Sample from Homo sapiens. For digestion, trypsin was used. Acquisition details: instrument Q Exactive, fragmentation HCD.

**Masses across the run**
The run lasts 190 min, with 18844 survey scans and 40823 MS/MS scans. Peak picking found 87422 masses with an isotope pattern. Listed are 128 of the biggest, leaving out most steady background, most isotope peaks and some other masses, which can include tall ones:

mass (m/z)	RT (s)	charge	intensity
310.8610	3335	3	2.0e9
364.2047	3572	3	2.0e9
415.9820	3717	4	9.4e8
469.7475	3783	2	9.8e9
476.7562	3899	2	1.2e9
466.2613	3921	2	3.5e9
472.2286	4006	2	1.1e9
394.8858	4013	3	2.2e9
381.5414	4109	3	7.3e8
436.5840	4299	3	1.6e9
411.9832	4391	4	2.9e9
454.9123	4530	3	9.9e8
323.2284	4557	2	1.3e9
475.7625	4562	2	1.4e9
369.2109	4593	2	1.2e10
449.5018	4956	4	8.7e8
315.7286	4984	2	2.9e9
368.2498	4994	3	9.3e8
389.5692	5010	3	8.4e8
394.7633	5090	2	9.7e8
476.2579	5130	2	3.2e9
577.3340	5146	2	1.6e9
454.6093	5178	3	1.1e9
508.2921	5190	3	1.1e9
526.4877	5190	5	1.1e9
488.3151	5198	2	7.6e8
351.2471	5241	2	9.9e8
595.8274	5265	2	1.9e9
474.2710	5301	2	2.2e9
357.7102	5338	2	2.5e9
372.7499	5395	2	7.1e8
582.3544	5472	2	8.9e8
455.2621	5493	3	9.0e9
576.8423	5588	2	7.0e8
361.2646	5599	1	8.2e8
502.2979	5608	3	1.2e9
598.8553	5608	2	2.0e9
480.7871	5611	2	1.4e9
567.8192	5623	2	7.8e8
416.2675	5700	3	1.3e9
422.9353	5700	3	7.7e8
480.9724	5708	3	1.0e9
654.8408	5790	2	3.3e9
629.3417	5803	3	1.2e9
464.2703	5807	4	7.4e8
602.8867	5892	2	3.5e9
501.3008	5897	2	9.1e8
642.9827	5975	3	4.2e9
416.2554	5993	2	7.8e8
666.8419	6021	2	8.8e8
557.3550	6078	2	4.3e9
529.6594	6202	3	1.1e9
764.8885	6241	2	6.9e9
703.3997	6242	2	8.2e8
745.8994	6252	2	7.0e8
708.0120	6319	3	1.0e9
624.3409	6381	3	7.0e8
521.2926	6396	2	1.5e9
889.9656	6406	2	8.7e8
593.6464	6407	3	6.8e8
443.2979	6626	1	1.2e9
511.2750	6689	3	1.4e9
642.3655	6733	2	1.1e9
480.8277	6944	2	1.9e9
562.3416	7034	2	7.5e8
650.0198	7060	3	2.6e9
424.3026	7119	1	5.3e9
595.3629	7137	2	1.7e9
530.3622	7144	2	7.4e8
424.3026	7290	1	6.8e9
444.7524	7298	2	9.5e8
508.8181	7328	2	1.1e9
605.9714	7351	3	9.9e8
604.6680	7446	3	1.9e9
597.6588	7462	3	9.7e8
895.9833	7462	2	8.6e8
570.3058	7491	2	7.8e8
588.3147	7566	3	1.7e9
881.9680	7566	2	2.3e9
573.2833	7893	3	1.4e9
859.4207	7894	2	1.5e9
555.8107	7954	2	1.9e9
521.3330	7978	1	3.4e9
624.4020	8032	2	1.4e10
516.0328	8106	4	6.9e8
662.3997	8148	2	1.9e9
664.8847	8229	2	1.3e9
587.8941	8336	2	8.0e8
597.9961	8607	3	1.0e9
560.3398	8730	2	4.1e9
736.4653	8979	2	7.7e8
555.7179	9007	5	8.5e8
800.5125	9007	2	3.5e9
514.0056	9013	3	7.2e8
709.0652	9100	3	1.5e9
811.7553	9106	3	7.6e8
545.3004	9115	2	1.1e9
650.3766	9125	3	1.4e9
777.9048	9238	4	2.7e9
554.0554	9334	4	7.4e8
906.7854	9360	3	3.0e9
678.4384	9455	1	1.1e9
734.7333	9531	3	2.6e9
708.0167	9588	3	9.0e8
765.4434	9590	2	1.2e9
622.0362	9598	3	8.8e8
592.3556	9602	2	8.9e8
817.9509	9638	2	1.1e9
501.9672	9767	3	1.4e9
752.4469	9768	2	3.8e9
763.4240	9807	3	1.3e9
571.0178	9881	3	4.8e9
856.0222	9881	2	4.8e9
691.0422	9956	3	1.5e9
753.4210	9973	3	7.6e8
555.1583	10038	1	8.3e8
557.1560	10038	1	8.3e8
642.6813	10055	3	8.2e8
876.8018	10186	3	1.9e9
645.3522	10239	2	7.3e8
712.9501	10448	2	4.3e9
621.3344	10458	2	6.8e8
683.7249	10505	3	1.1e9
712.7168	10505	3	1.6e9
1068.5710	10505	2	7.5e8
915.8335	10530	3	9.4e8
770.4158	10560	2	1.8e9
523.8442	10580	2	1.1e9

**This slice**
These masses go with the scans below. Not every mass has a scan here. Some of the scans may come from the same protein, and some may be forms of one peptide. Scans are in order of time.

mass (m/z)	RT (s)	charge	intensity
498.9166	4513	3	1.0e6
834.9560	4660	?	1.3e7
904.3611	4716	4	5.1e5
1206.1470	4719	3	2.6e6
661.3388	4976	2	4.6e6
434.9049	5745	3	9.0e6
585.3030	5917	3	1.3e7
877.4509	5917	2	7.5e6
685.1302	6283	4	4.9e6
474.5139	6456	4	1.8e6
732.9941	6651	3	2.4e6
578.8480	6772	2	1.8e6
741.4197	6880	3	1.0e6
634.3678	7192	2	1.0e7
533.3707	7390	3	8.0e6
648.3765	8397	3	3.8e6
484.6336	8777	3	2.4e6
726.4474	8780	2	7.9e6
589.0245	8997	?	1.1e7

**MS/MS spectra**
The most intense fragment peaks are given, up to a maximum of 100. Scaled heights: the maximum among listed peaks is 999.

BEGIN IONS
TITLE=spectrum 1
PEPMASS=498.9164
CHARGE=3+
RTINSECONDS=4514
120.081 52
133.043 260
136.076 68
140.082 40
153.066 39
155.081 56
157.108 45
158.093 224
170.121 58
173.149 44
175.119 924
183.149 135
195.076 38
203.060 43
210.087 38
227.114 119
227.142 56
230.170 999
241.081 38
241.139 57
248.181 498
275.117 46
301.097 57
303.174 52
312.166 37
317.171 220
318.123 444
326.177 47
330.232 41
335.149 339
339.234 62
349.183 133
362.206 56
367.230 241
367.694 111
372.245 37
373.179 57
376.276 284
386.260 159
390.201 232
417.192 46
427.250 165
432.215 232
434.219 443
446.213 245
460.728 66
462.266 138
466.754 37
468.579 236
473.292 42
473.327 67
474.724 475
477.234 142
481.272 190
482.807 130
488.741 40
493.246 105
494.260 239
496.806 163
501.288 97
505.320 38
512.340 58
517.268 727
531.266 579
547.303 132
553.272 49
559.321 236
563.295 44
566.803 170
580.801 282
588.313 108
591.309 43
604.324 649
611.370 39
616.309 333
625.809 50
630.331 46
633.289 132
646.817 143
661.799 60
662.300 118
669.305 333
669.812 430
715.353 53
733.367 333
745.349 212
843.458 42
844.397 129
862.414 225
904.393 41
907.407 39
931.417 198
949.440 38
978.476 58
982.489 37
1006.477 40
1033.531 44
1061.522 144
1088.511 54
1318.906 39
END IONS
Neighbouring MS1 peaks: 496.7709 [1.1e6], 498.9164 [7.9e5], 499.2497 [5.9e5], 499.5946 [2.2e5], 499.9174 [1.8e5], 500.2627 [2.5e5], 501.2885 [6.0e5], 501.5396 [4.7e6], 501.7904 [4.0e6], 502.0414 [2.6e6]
Fragment ions: 133.043 (C(cam) immonium); 157.108 (y1-H2O+); 158.093 (y1-NH3+); 175.119 (y1+); 230.170 (intact tag); 317.171 (b3++); 318.123 (y2-NH3+); 335.149 (y2+); 362.206 (a1+); 373.179 (b4-NH3++); 390.201 (b1+); 417.192 (y3-NH3+); 434.219 (y3+); 446.213 (b5++); 474.724 (b6++); 477.234 (b2+); 493.246 (prec-NH3+++); 531.266 (b7++); 547.303 (y4+); 553.272 (y9++); 580.801 (b8++); 604.324 (y5+); 616.309 (b3-NH3+); 715.353 (y6-H2O+); 733.367 (y6+); 745.349 (b4-NH3+); 844.397 (y7-H2O+); 862.414 (y7+); 931.417 (b6-NH3+); 1033.531 (a7+); 1061.522 (b7+); 1088.511 (y9-NH3+)
Leading candidate: (tmt)-C(cam)SREEGLVC(cam)R
How sure: high, 99%
From: Mucin-5AC (MUC5AC, P98088)

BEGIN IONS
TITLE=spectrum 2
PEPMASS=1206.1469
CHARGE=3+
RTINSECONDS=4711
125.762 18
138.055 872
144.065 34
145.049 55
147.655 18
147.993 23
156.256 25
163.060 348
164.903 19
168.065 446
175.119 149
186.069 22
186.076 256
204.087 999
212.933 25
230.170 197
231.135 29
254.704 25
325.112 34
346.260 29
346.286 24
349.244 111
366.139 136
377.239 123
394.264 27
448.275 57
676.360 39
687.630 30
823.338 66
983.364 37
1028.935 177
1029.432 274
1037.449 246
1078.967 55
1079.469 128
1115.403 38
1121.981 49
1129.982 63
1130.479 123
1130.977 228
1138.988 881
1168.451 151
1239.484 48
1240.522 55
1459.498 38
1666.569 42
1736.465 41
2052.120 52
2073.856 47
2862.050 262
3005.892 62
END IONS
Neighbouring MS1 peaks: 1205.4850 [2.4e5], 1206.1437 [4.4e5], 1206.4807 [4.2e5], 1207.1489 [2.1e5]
Fragment ions: 138.055 (HexNAc fragment oxonium); 144.065 (HexNAc fragment oxonium); 168.065 (HexNAc-2H2O oxonium); 175.119 (y1+); 186.076 (HexNAc-H2O oxonium); 204.087 (HexNAc oxonium); 230.170 (intact tag); 349.244 (a1+); 366.139 (HexHexNAc oxonium); 377.239 (b1+); 448.275 (b2+); 676.360 (b4+); 823.338 (y7+); 983.364 (y8+); 1037.449 (Y0++); 1138.988 (Y1++); 1168.451 (y10+); 1240.522 (Y2++)
Leading candidate: (tmt)-FAN(HexNAc2Hex7)NTEGQC(cam)GTC(cam)TNDR with an M+2 precursor
How sure: fairly high, 90%
From: Mucin-5AC (MUC5AC, P98088)

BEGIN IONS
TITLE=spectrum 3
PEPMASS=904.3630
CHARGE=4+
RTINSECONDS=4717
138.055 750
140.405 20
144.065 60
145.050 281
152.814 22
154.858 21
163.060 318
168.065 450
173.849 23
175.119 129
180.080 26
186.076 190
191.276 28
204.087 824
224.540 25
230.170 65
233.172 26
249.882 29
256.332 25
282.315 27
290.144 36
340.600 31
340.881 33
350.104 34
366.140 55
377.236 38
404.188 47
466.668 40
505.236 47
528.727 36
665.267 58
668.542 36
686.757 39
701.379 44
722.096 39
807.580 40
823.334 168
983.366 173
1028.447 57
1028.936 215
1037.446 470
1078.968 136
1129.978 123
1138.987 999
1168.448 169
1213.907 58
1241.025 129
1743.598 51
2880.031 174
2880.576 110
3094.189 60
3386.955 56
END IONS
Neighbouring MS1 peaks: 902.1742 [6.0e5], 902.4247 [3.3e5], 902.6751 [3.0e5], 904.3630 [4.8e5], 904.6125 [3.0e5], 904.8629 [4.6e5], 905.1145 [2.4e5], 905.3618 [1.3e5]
Fragment ions: 138.055 (HexNAc fragment oxonium); 144.065 (HexNAc fragment oxonium); 168.065 (HexNAc-2H2O oxonium); 175.119 (y1+); 186.076 (HexNAc-H2O oxonium); 204.087 (HexNAc oxonium); 230.170 (intact tag); 290.144 (y2+); 366.140 (HexHexNAc oxonium); 377.236 (b1+); 404.188 (y3+); 505.236 (y4+); 665.267 (y5+); 823.334 (y7+); 983.366 (y8+); 1037.446 (Y0++); 1138.987 (Y1++); 1168.448 (y10+)
Leading candidate: (tmt)-FAN(HexNAc2Hex7)NTEGQC(cam)GTC(cam)TNDR
How sure: fairly high, 90%
From: Mucin-5AC (MUC5AC, P98088)

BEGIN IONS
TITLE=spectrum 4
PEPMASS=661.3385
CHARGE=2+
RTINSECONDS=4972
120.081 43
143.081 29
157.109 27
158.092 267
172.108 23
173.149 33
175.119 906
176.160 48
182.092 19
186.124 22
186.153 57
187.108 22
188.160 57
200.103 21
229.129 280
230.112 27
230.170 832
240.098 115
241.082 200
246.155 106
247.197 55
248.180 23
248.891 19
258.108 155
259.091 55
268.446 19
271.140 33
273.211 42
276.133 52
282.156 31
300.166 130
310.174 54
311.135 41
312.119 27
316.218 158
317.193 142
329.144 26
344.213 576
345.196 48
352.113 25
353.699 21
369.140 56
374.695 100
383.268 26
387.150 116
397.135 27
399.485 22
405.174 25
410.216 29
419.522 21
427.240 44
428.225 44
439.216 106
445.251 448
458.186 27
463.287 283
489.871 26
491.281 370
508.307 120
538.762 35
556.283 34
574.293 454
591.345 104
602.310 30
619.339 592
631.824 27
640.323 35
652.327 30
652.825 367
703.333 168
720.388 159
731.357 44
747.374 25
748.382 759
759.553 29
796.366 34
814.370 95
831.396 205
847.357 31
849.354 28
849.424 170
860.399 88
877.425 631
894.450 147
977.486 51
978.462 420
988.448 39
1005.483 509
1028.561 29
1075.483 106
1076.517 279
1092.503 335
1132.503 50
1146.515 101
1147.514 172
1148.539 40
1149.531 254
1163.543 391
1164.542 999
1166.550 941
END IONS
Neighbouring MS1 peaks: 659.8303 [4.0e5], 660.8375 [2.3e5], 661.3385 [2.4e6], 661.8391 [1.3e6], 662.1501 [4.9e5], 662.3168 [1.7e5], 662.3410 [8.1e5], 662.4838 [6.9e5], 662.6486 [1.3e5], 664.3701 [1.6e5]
Fragment ions: 120.081 (F immonium); 143.081 (int(AA)); 157.109 (y1-H2O+); 158.092 (y1-NH3+); 172.108 (int(QA-CO)); 175.119 (y1+); 200.103 (int(QA)); 229.129 (y2-NH3+); 230.112 (int(QE-CO)); 230.170 (intact tag); 240.098 (int(QE-H2O)); 241.082 (int(EE-H2O)); 246.155 (y2+); 258.108 (int(QE)); 259.091 (int(EE)); 271.140 (int(QAA)); 276.133 (int(FQ)); 300.166 (y3-NH3+); 311.135 (int(EQA-H2O)); 316.218 (a1+); 317.193 (y3+); 329.144 (int(EQA)); 344.213 (b1+); 369.140 (int(QEE-H2O)); 387.150 (int(QEE)); 405.174 (int(FQE)); 427.240 (y4-H2O+); 428.225 (y4-NH3+); 445.251 (y4+); 458.186 (int(EEQA)); 463.287 (a2+); 491.281 (b2+); 556.283 (y5-H2O+); 574.293 (y5+); 591.345 (a3+); 602.310 (b3-NH3+); 619.339 (b3+); 652.327 (prec-H2O++); 652.825 (prec-NH3++); 703.333 (y6+); 720.388 (a4+); 731.357 (b4-NH3+); 748.382 (b4+); 814.370 (y7-NH3+); 831.396 (y7+); 849.424 (a5+); 860.399 (b5-NH3+); 877.425 (b5+); 977.486 (a6+); 978.462 (y8+); 988.448 (b6-NH3+); 1005.483 (b6+); 1076.517 (b7+)
Leading candidate: (tmt)-NFQEEQAAR
How sure: high, 99%
From: Ras and Rab interactor 2 (RIN2, Q8WYP3)

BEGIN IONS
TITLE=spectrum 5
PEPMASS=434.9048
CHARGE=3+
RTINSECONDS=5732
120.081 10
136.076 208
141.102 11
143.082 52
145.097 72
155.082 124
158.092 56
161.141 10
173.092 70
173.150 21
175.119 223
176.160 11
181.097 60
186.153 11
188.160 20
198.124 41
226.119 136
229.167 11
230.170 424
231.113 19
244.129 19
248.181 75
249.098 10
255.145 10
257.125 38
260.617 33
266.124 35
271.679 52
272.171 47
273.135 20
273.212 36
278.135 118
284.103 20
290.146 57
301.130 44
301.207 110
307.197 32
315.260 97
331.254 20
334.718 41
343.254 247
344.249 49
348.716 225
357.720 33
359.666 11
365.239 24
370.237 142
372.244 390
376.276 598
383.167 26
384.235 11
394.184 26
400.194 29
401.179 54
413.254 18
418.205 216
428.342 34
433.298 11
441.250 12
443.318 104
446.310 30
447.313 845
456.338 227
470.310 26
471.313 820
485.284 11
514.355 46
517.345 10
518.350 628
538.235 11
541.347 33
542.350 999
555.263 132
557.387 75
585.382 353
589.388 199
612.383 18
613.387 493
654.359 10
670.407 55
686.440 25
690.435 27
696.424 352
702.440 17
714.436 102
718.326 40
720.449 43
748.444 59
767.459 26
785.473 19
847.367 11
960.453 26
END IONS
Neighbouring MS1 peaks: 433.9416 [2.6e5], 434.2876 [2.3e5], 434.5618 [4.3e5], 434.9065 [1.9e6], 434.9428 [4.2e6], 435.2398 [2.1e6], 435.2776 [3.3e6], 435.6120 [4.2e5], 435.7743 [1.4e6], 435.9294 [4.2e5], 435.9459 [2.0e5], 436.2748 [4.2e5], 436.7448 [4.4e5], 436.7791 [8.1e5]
Fragment ions: 136.076 (Y immonium); 158.092 (y1-NH3+); 175.119 (y1+); 230.170 (intact tag); 278.135 (y4++); 290.146 (y2+); 315.260 (a1+); 343.254 (b1+); 359.666 (y5++); 400.194 (y3-H2O+); 401.179 (y3-NH3+); 418.205 (y3+); 428.342 (a2+); 456.338 (b2+); 538.235 (y4-NH3+); 555.263 (y4+); 557.387 (a3+); 585.382 (b3+); 718.326 (y5+); 720.449 (a4+); 748.444 (b4+); 847.367 (y6+); 960.453 (y7+)
Leading candidate: (tmt)-ILEYHQDR
How sure: high, 99%
From: Mucin-5AC (MUC5AC, P98088)

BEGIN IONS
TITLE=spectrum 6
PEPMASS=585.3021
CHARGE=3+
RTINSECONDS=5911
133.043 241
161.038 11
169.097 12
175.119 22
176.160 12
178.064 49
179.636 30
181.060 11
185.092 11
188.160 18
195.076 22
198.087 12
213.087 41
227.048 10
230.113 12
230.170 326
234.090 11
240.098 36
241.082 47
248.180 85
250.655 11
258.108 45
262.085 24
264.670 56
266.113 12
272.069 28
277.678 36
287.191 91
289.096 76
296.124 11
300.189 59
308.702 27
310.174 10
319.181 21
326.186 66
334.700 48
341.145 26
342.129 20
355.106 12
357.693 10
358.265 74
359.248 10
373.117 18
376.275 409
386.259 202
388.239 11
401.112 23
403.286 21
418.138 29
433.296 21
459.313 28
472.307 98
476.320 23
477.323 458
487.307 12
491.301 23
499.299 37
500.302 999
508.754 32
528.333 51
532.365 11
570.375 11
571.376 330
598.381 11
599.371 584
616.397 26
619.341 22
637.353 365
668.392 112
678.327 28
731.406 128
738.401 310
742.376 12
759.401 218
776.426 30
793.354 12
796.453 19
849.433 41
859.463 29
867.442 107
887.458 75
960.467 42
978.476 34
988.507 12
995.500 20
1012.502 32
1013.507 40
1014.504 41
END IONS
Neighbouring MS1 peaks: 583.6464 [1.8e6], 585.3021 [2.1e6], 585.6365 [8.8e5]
Fragment ions: 133.043 (C(cam) immonium); 230.113 (int(QE-CO)); 230.170 (intact tag); 234.090 (int(TC(cam)-CO)); 240.098 (int(QE-H2O)); 258.108 (int(QE)); 262.085 (int(TC(cam))); 287.191 (b1+); 289.096 (int(C(cam)Q)); 310.174 (y3-H2O++); 319.181 (y3++); 358.265 (a2+); 359.248 (y1-NH3+); 376.275 (y1+); 386.259 (b2+); 418.138 (int(C(cam)QE)); 459.313 (y2-H2O+); 472.307 (a3+); 477.323 (y2+); 500.302 (b3+); 571.376 (a4+); 599.371 (b4+); 619.341 (y3-H2O+); 637.353 (y3+); 731.406 (a5+); 738.401 (y4+); 742.376 (b5-NH3+); 759.401 (b5+); 849.433 (y5-H2O+); 859.463 (a6+); 867.442 (y5+); 887.458 (b6+); 978.476 (y6-NH3+); 995.500 (y6+)
Leading candidate: (tmt)-GVNVC(cam)QETC(cam)TK(tmt)
How sure: high, 99%
From: Plasma kallikrein (KLKB1, P03952)

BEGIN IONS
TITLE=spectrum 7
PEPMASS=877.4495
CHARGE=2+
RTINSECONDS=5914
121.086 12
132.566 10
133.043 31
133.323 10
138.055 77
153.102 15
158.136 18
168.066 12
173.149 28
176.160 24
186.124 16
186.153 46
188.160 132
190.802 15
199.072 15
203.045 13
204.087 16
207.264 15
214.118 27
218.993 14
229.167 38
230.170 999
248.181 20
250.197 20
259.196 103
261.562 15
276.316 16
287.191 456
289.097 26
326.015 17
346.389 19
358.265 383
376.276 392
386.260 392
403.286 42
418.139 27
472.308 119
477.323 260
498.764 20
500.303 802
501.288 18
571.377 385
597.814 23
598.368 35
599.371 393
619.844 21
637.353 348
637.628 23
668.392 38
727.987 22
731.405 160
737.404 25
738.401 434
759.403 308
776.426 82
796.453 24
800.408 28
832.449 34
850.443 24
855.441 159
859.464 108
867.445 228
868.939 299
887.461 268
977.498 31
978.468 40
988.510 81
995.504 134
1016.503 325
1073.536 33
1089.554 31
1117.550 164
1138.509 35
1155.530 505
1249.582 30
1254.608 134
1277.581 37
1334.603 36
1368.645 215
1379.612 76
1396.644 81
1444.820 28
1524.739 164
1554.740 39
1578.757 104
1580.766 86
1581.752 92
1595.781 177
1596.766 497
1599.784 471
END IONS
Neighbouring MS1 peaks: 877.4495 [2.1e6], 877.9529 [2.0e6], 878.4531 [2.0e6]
Same neutral mass as scan 6, at another charge and at about the same time. Recurring here: that scan's b5+, b6+, y1+, y2+, y3+, y4+, y5+ and y6+.
Fragment ions: 133.043 (C(cam) immonium); 186.124 (int(VN-CO)); 214.118 (int(VN)); 230.170 (intact tag); 259.196 (a1+); 287.191 (b1+); 289.097 (int(C(cam)Q)); 358.265 (a2+); 376.276 (y1+); 386.260 (b2+); 418.139 (int(C(cam)QE)); 472.308 (a3+); 477.323 (y2+); 500.303 (b3+); 571.377 (a4+); 599.371 (b4+); 637.353 (y3+); 731.405 (a5+); 738.401 (y4+); 759.403 (b5+); 859.464 (a6+); 867.445 (y5+); 868.939 (prec-NH3++); 887.461 (b6+); 977.498 (y6-H2O+); 978.468 (y6-NH3+); 988.510 (a7+); 995.504 (y6+); 1016.503 (b7+); 1089.554 (a8+); 1117.550 (b8+); 1138.509 (y7-NH3+); 1155.530 (y7+); 1249.582 (a9+); 1254.608 (y8+); 1277.581 (b9+); 1368.645 (y9+)
Leading candidate: (tmt)-GVNVC(cam)QETC(cam)TK(tmt)
How sure: high, 99%
From: Plasma kallikrein (KLKB1, P03952)

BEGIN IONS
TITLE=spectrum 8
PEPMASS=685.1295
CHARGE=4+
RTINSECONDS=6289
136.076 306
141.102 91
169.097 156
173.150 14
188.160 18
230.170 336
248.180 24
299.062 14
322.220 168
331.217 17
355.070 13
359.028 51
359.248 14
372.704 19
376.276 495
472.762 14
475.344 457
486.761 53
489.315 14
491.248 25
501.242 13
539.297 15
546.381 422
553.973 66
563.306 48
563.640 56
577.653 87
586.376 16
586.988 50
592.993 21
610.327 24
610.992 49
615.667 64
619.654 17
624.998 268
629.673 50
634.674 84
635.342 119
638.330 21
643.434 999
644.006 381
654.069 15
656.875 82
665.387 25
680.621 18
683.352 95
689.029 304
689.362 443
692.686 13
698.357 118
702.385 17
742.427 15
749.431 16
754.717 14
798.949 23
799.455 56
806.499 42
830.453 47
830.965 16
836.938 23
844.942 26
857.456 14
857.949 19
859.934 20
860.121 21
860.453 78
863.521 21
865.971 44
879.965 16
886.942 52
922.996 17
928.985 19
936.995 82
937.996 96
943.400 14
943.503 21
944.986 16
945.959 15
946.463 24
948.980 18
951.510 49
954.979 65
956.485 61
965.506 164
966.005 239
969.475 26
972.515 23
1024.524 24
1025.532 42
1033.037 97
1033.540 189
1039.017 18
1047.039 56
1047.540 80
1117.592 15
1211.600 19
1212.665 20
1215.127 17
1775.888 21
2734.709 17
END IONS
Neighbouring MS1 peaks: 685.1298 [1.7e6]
Fragment ions: 136.076 (Y immonium); 141.102 (int(PA-CO)); 169.097 (int(PA)); 230.170 (intact tag); 322.220 (y4++); 331.217 (b1+); 359.248 (y1-NH3+); 372.704 (b4++); 376.276 (y1+); 475.344 (y2+); 486.761 (b6++); 491.248 (b2+); 546.381 (y3+); 563.306 (b10+++); 563.640 (b10+++ iso1); 586.376 (int(VEK(tmt))); 586.988 (b11+++); 624.998 (b12+++); 643.434 (y4+); 644.006 (b13+++); 656.875 (b7-NH3++); 665.387 (b7++); 698.357 (b14+++); 806.499 (y5+); 863.521 (y6+); 936.995 (b12++); 965.506 (b13++); 966.005 (b13++ iso1); 972.515 (b6+); 1047.039 (b14++); 1047.540 (b14++ iso1)
Leading candidate: (tmt)-TC(cam)PRVEK(tmt)PTC(cam)ANGYPAVK(tmt) with an M+2 precursor
How sure: high, 99%
From: Mucin-5AC (MUC5AC, P98088)

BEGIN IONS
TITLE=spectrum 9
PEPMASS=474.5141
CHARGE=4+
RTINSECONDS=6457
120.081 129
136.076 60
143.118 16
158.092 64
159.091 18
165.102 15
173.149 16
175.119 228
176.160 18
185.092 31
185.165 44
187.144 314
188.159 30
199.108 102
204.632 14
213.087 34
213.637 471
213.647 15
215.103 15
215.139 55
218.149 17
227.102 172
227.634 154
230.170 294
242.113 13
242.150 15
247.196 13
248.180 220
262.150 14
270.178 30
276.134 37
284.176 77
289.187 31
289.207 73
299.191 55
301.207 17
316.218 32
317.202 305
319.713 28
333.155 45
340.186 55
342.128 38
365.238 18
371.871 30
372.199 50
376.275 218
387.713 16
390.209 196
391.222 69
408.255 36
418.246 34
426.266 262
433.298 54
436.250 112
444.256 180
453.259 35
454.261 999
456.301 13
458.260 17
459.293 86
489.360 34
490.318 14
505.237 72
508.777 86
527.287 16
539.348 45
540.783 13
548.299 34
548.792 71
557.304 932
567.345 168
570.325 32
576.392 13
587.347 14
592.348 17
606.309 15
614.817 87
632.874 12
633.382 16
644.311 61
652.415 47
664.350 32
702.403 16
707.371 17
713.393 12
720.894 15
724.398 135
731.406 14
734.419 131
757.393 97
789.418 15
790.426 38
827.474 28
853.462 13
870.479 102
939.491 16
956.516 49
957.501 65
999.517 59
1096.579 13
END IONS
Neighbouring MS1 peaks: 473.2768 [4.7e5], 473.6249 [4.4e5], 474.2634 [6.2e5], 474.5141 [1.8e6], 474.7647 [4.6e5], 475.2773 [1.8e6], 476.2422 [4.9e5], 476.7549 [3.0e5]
Fragment ions: 158.092 (y1-NH3+); 175.119 (y1+); 185.092 (int(DP-CO)); 199.108 (int(PE-CO)); 213.087 (int(DP)); 215.103 (int(VD)); 227.102 (int(PE)); 227.634 (b2++); 230.170 (intact tag); 262.150 (y2+); 284.176 (b3++); 289.207 (a1+); 317.202 (b1+); 340.186 (int(PEI)); 342.128 (int(DPE)); 371.871 (y9+++); 372.199 (y3-H2O+); 387.713 (y6++); 390.209 (y3+); 391.222 (b5++); 426.266 (a2+); 436.250 (b2-H2O+); 444.256 (y7++); 454.261 (b2+); 505.237 (y4+); 508.777 (y8++); 539.348 (a3+); 548.299 (y9-H2O++); 548.792 (y9-NH3++); 557.304 (y9++); 567.345 (b3+); 606.309 (y10-NH3++); 614.817 (y10++); 644.311 (y5-NH3+); 664.350 (y11++); 720.894 (y12++); 724.398 (int(PEILRD)); 757.393 (y6-NH3+); 789.418 (y13++); 870.479 (y7-NH3+); 999.517 (y8-NH3+); 1096.579 (y9-NH3+)
Leading candidate: (tmt)-SHLVDPEILRDQSR with an M+1 precursor
How sure: high, 99%
From: Inactive tyrosine-protein kinase PEAK1 (PEAK1, Q9H792)

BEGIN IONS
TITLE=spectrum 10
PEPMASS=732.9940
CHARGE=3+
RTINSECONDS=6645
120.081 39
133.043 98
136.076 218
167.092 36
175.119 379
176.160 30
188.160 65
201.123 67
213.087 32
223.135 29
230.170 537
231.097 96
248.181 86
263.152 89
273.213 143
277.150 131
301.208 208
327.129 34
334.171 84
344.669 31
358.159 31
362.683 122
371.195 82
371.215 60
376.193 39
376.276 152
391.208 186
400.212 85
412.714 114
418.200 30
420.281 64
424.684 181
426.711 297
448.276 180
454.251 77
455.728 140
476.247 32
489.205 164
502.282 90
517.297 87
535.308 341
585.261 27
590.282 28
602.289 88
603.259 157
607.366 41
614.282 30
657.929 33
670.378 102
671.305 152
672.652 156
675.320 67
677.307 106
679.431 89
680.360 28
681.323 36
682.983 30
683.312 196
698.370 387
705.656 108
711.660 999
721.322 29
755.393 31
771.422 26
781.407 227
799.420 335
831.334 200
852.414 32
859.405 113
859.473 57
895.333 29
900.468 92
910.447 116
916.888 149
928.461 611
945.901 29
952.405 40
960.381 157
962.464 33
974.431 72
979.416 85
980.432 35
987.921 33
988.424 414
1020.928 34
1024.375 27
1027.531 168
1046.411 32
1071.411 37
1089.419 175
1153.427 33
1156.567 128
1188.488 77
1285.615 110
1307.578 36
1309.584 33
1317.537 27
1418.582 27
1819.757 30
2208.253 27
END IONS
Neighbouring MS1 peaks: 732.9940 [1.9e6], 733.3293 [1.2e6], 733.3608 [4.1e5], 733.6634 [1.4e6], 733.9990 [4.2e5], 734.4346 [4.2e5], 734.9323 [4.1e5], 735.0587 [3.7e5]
Fragment ions: 120.081 (F immonium); 133.043 (C(cam) immonium); 136.076 (Y immonium); 175.119 (y1+); 230.170 (intact tag); 273.213 (a1+); 301.208 (b1+); 358.159 (int(EVE)); 371.215 (y3-NH3+); 420.281 (a2+); 448.276 (b2+); 517.297 (b3-H2O+); 535.308 (b3+); 670.378 (a4+); 680.360 (b4-H2O+); 698.370 (b4+); 711.660 (prec-CH4SO+++); 771.422 (a5+); 781.407 (b5-H2O+); 799.420 (b5+); 895.333 (y7-NH3+); 900.468 (a6+); 910.447 (b6-H2O+); 928.461 (b6+); 1024.375 (y8-NH3+); 1027.531 (b7+); 1153.427 (y9-NH3+); 1156.567 (b8+); 1285.615 (b9+)
Leading candidate: (tmt)-AFSYTEVEEC(cam)GC(cam)M(ox)GRR
How sure: high, 99%
From: Mucin-5AC (MUC5AC, P98088)

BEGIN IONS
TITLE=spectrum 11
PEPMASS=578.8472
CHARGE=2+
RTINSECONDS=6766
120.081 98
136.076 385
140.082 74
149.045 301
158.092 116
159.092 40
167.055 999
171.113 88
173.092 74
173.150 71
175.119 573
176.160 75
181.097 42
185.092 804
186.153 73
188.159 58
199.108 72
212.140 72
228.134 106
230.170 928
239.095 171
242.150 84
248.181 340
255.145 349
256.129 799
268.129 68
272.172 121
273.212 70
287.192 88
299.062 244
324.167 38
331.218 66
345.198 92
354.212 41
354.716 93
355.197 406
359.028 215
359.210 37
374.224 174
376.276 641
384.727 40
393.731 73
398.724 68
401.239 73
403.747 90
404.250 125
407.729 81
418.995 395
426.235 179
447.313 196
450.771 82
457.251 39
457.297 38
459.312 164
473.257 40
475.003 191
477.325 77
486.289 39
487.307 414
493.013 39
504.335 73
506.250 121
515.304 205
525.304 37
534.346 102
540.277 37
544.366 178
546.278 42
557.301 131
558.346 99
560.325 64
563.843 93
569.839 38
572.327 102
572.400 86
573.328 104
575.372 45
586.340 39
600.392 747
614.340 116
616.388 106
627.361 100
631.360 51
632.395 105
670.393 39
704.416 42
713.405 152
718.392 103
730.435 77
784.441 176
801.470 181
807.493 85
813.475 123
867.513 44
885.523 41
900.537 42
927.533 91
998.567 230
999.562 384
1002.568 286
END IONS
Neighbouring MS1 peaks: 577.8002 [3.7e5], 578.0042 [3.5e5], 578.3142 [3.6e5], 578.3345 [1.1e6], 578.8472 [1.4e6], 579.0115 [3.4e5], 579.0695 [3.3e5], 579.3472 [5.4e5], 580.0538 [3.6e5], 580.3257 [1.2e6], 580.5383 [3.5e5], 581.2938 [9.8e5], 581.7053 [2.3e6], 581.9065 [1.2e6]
Fragment ions: 158.092 (y1-NH3+); 175.119 (y1+); 230.170 (intact tag); 255.145 (y2-NH3+); 272.172 (y2+); 287.192 (b1+); 374.224 (b2+); 459.312 (a3+); 487.307 (b3+); 540.277 (y5-NH3+); 557.301 (y5+); 569.839 (prec-H2O++); 572.400 (a4+); 600.392 (b4+); 670.393 (y6+); 867.513 (b7-H2O+); 885.523 (b7+)
Leading candidate: (tmt)-GSLLPTSPR
How sure: high, 99%
From: Isoform 2 of Bromodomain-containing protein 8 (BRD8, Q9H0E9-2) (or a close relative)

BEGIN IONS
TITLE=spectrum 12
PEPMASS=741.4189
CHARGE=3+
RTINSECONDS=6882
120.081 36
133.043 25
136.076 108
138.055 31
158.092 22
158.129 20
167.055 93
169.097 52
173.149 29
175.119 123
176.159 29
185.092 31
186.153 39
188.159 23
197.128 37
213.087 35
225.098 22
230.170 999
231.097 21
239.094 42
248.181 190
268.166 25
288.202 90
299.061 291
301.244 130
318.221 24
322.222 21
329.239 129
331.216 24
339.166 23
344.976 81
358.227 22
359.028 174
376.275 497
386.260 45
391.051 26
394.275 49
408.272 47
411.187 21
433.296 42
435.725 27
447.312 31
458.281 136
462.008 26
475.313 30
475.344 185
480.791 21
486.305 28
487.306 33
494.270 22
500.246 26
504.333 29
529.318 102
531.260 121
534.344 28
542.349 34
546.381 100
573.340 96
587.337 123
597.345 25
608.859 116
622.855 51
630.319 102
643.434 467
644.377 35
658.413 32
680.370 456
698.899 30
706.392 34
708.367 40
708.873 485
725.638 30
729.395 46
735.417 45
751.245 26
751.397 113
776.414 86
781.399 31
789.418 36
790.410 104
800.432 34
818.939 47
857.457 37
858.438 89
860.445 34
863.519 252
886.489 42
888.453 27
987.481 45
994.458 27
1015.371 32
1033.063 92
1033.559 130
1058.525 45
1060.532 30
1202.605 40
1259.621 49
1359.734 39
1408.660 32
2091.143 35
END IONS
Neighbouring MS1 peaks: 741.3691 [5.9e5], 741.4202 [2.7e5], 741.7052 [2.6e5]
Fragment ions: 133.043 (C(cam) immonium); 136.076 (Y immonium); 169.097 (int(PA)); 230.170 (intact tag); 268.166 (int(PAV)); 301.244 (a1+); 322.222 (y4++); 329.239 (b1+); 376.275 (y1+); 408.272 (b3++); 458.281 (b2+); 475.344 (y2+); 487.306 (int(EK(tmt))); 546.381 (y3+); 587.337 (b6++); 622.855 (b7++); 643.434 (y4+); 680.370 (b8++); 735.417 (prec-H2O+++); 790.410 (b10++); 863.519 (y6+); 1359.734 (b8+)
Leading candidate: (tmt)-VEK(tmt)PTC(cam)AN(deam)GYPAVK(tmt)
How sure: high, 99%
From: Mucin-5AC (MUC5AC, P98088)

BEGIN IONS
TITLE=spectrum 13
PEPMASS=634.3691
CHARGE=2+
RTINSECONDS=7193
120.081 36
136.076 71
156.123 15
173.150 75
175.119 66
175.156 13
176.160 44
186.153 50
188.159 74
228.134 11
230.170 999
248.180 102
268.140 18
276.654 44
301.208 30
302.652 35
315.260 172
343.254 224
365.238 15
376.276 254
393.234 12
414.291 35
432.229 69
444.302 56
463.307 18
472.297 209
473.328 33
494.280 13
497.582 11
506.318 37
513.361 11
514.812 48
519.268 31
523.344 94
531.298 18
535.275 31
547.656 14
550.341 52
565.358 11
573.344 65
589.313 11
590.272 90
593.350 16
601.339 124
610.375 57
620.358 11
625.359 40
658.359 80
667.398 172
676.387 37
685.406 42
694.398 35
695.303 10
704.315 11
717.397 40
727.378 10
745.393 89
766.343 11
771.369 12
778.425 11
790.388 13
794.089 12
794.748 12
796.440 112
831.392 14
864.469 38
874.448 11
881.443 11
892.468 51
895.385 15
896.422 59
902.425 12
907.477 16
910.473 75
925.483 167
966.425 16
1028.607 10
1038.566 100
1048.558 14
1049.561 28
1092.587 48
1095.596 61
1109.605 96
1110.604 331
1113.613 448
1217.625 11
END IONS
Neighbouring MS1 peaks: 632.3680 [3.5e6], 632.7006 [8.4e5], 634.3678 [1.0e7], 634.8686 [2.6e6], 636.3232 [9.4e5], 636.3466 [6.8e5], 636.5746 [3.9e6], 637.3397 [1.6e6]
Fragment ions: 120.081 (F immonium); 230.170 (intact tag); 315.260 (a1+); 343.254 (b1+); 376.276 (y1+); 444.302 (a2+); 472.297 (b2+); 506.318 (y2-NH3+); 523.344 (y2+); 573.344 (a3+); 593.350 (y3-NH3+); 601.339 (b3+); 610.375 (y3+); 625.359 (prec-H2O++); 658.359 (b4+); 667.398 (y4+); 717.397 (a5+); 727.378 (b5-H2O+); 745.393 (b5+); 778.425 (y5-H2O+); 796.440 (y5+); 864.469 (a6+); 874.448 (b6-H2O+); 892.468 (b6+); 907.477 (y6-H2O+); 925.483 (y6+)
Leading candidate: (tmt)-LEEGSFK(tmt)
How sure: high, 99%
From: Transcription elongation factor A protein-like 1 (TCEAL1, Q15170)

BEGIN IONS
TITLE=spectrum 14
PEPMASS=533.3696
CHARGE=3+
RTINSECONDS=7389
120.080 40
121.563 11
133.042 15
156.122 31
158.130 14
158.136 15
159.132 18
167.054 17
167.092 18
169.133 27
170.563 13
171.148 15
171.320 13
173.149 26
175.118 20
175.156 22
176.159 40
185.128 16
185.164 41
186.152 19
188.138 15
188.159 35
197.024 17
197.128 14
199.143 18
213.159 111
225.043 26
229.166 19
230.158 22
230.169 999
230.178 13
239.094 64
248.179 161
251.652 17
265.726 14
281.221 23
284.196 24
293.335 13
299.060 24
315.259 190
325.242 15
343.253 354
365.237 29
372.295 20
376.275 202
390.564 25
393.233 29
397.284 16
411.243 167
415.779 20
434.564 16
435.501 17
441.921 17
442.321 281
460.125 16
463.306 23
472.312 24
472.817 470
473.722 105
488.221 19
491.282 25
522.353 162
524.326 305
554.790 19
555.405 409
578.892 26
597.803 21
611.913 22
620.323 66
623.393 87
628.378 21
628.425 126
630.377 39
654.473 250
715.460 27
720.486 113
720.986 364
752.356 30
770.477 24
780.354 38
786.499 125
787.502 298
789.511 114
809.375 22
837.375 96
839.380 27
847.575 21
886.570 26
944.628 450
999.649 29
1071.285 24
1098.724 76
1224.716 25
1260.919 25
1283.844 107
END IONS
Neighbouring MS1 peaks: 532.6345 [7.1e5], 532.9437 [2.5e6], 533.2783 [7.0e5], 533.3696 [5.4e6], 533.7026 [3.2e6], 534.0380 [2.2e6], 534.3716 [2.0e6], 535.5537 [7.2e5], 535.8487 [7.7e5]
Fragment ions: 230.169 (intact tag); 315.259 (a1+); 343.253 (b1+); 376.275 (y1+); 415.779 (y3-NH3++); 442.321 (b2+); 472.817 (y4++); 522.353 (y5++); 555.405 (b3+); 578.892 (y6++); 611.913 (b7++); 628.425 (y7++); 654.473 (b4+); 847.575 (y3+); 944.628 (y4+)
Leading candidate: (tmt)-IVLVPNK(tmt)K(tmt)
How sure: high, 99%
From: Sterol 26-hydroxylase, mitochondrial (CYP27A1, Q02318)

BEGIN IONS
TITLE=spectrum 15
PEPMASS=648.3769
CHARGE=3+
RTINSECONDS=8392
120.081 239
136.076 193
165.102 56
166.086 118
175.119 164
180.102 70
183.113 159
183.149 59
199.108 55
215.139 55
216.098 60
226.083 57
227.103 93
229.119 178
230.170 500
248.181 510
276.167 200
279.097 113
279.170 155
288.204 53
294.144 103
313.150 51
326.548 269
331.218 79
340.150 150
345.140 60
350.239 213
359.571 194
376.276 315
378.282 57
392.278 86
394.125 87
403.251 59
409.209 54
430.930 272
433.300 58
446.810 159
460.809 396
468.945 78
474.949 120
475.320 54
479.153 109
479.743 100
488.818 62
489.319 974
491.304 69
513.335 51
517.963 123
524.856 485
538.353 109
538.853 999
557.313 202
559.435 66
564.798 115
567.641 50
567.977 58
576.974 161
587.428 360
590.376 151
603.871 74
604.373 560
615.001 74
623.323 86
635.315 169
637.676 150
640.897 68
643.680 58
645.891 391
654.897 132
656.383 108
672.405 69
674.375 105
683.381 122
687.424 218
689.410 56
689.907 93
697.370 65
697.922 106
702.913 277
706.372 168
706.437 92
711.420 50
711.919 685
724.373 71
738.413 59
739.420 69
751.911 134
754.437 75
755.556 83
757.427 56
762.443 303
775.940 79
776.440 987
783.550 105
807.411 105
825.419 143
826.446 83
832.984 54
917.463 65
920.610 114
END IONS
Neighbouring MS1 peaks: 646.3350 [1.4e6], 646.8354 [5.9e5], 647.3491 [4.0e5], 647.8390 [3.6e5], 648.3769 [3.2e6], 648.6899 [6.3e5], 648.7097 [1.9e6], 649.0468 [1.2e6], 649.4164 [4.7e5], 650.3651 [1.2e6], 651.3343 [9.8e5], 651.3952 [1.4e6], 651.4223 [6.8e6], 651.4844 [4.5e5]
Fragment ions: 120.081 (F immonium); 166.086 (y1+); 216.098 (int(TN)); 230.170 (intact tag); 279.170 (y2+); 345.140 (int(TNE)); 392.278 (b3++); 460.809 (b4++); 489.319 (b5++); 538.853 (b6++); 559.435 (a1+); 587.428 (b1+); 604.373 (b7++); 645.891 (b8-H2O++); 654.897 (b8++); 702.913 (b9-H2O++); 711.919 (b9++); 755.556 (a3+); 776.440 (b10++); 783.550 (b3+); 832.984 (b11++); 920.610 (b4+)
Leading candidate: (tmt)-K(tmt)PVHGVMTNEIIF
How sure: high, 99%
From: Mucin-5AC (MUC5AC, P98088)

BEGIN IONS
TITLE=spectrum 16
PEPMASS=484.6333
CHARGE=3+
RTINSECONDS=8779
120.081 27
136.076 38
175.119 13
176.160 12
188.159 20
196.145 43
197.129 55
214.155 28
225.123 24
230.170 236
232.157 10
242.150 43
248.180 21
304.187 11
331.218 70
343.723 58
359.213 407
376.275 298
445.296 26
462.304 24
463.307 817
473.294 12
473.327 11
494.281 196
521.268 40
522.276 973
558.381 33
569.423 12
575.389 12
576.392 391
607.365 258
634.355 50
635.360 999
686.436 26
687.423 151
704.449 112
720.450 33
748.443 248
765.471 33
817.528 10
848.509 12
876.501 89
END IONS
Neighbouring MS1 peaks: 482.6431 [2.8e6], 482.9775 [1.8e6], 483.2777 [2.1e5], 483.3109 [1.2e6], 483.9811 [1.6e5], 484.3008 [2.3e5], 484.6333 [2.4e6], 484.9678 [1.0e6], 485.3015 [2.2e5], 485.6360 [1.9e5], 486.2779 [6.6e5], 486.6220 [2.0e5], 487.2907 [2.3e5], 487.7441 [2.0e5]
Fragment ions: 136.076 (Y immonium); 214.155 (int(IQ-CO)); 230.170 (intact tag); 232.157 (y2++); 242.150 (int(IQ)); 331.218 (a1+); 343.723 (y4-H2O++); 359.213 (b1+); 376.275 (y1+); 445.296 (y2-H2O+); 463.307 (y2+); 494.281 (a2+); 522.276 (b2+); 558.381 (y3-H2O+); 576.392 (y3+); 607.365 (a3+); 635.360 (b3+); 686.436 (y4-H2O+); 687.423 (y4-NH3+); 704.449 (y4+); 720.450 (a4+); 748.443 (b4+); 817.528 (y5+); 848.509 (a5+); 876.501 (b5+)
Leading candidate: (tmt)-EYIIQLSK(tmt)
How sure: high, 99%
From: Tumor necrosis factor alpha-induced protein 2 (TNFAIP2, Q03169)

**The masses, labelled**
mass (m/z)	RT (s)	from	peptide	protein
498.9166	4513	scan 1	(tmt)-C(cam)SREEGLVC(cam)R	MUC5AC
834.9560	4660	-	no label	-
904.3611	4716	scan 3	(tmt)-FAN(HexNAc2Hex7)NTEGQC(cam)GTC(cam)TNDR	MUC5AC
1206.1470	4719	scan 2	(tmt)-FAN(HexNAc2Hex7)NTEGQC(cam)GTC(cam)TNDR with an M+2 precursor	MUC5AC
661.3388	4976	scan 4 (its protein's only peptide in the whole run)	(tmt)-NFQEEQAAR	RIN2 (rests on one peptide)
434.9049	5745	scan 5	(tmt)-ILEYHQDR	MUC5AC
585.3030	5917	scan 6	(tmt)-GVNVC(cam)QETC(cam)TK(tmt)	KLKB1
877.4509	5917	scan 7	(tmt)-GVNVC(cam)QETC(cam)TK(tmt)	KLKB1
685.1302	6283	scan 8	(tmt)-TC(cam)PRVEK(tmt)PTC(cam)ANGYPAVK(tmt) with an M+2 precursor	MUC5AC
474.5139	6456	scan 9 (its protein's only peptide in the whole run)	(tmt)-SHLVDPEILRDQSR with an M+1 precursor	PEAK1 (rests on one peptide)
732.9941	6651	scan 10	(tmt)-AFSYTEVEEC(cam)GC(cam)M(ox)GRR	MUC5AC
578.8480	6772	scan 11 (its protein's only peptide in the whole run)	(tmt)-GSLLPTSPR	BRD8 (or a close relative) (rests on one peptide)
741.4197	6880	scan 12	(tmt)-VEK(tmt)PTC(cam)AN(deam)GYPAVK(tmt)	MUC5AC
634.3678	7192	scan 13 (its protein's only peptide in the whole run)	(tmt)-LEEGSFK(tmt)	TCEAL1 (rests on one peptide)
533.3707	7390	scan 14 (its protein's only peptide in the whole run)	(tmt)-IVLVPNK(tmt)K(tmt)	CYP27A1 (rests on one peptide)
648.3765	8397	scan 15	(tmt)-K(tmt)PVHGVMTNEIIF	MUC5AC
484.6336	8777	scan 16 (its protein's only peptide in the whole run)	(tmt)-EYIIQLSK(tmt)	TNFAIP2 (rests on one peptide)
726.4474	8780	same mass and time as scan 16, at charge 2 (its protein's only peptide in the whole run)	(tmt)-EYIIQLSK(tmt)	TNFAIP2 (rests on one peptide)
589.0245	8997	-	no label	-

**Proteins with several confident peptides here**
- Scans 1, 2, 3, 5, 8, 10, 12 and 15: 7 peptides of Mucin-5AC (MUC5AC, P98088). These scans cover residues 1811-1820, 4887-4904, 4980-4987, 4993-5005, 5055-5070 and 5603-5618 of its 5654 residues.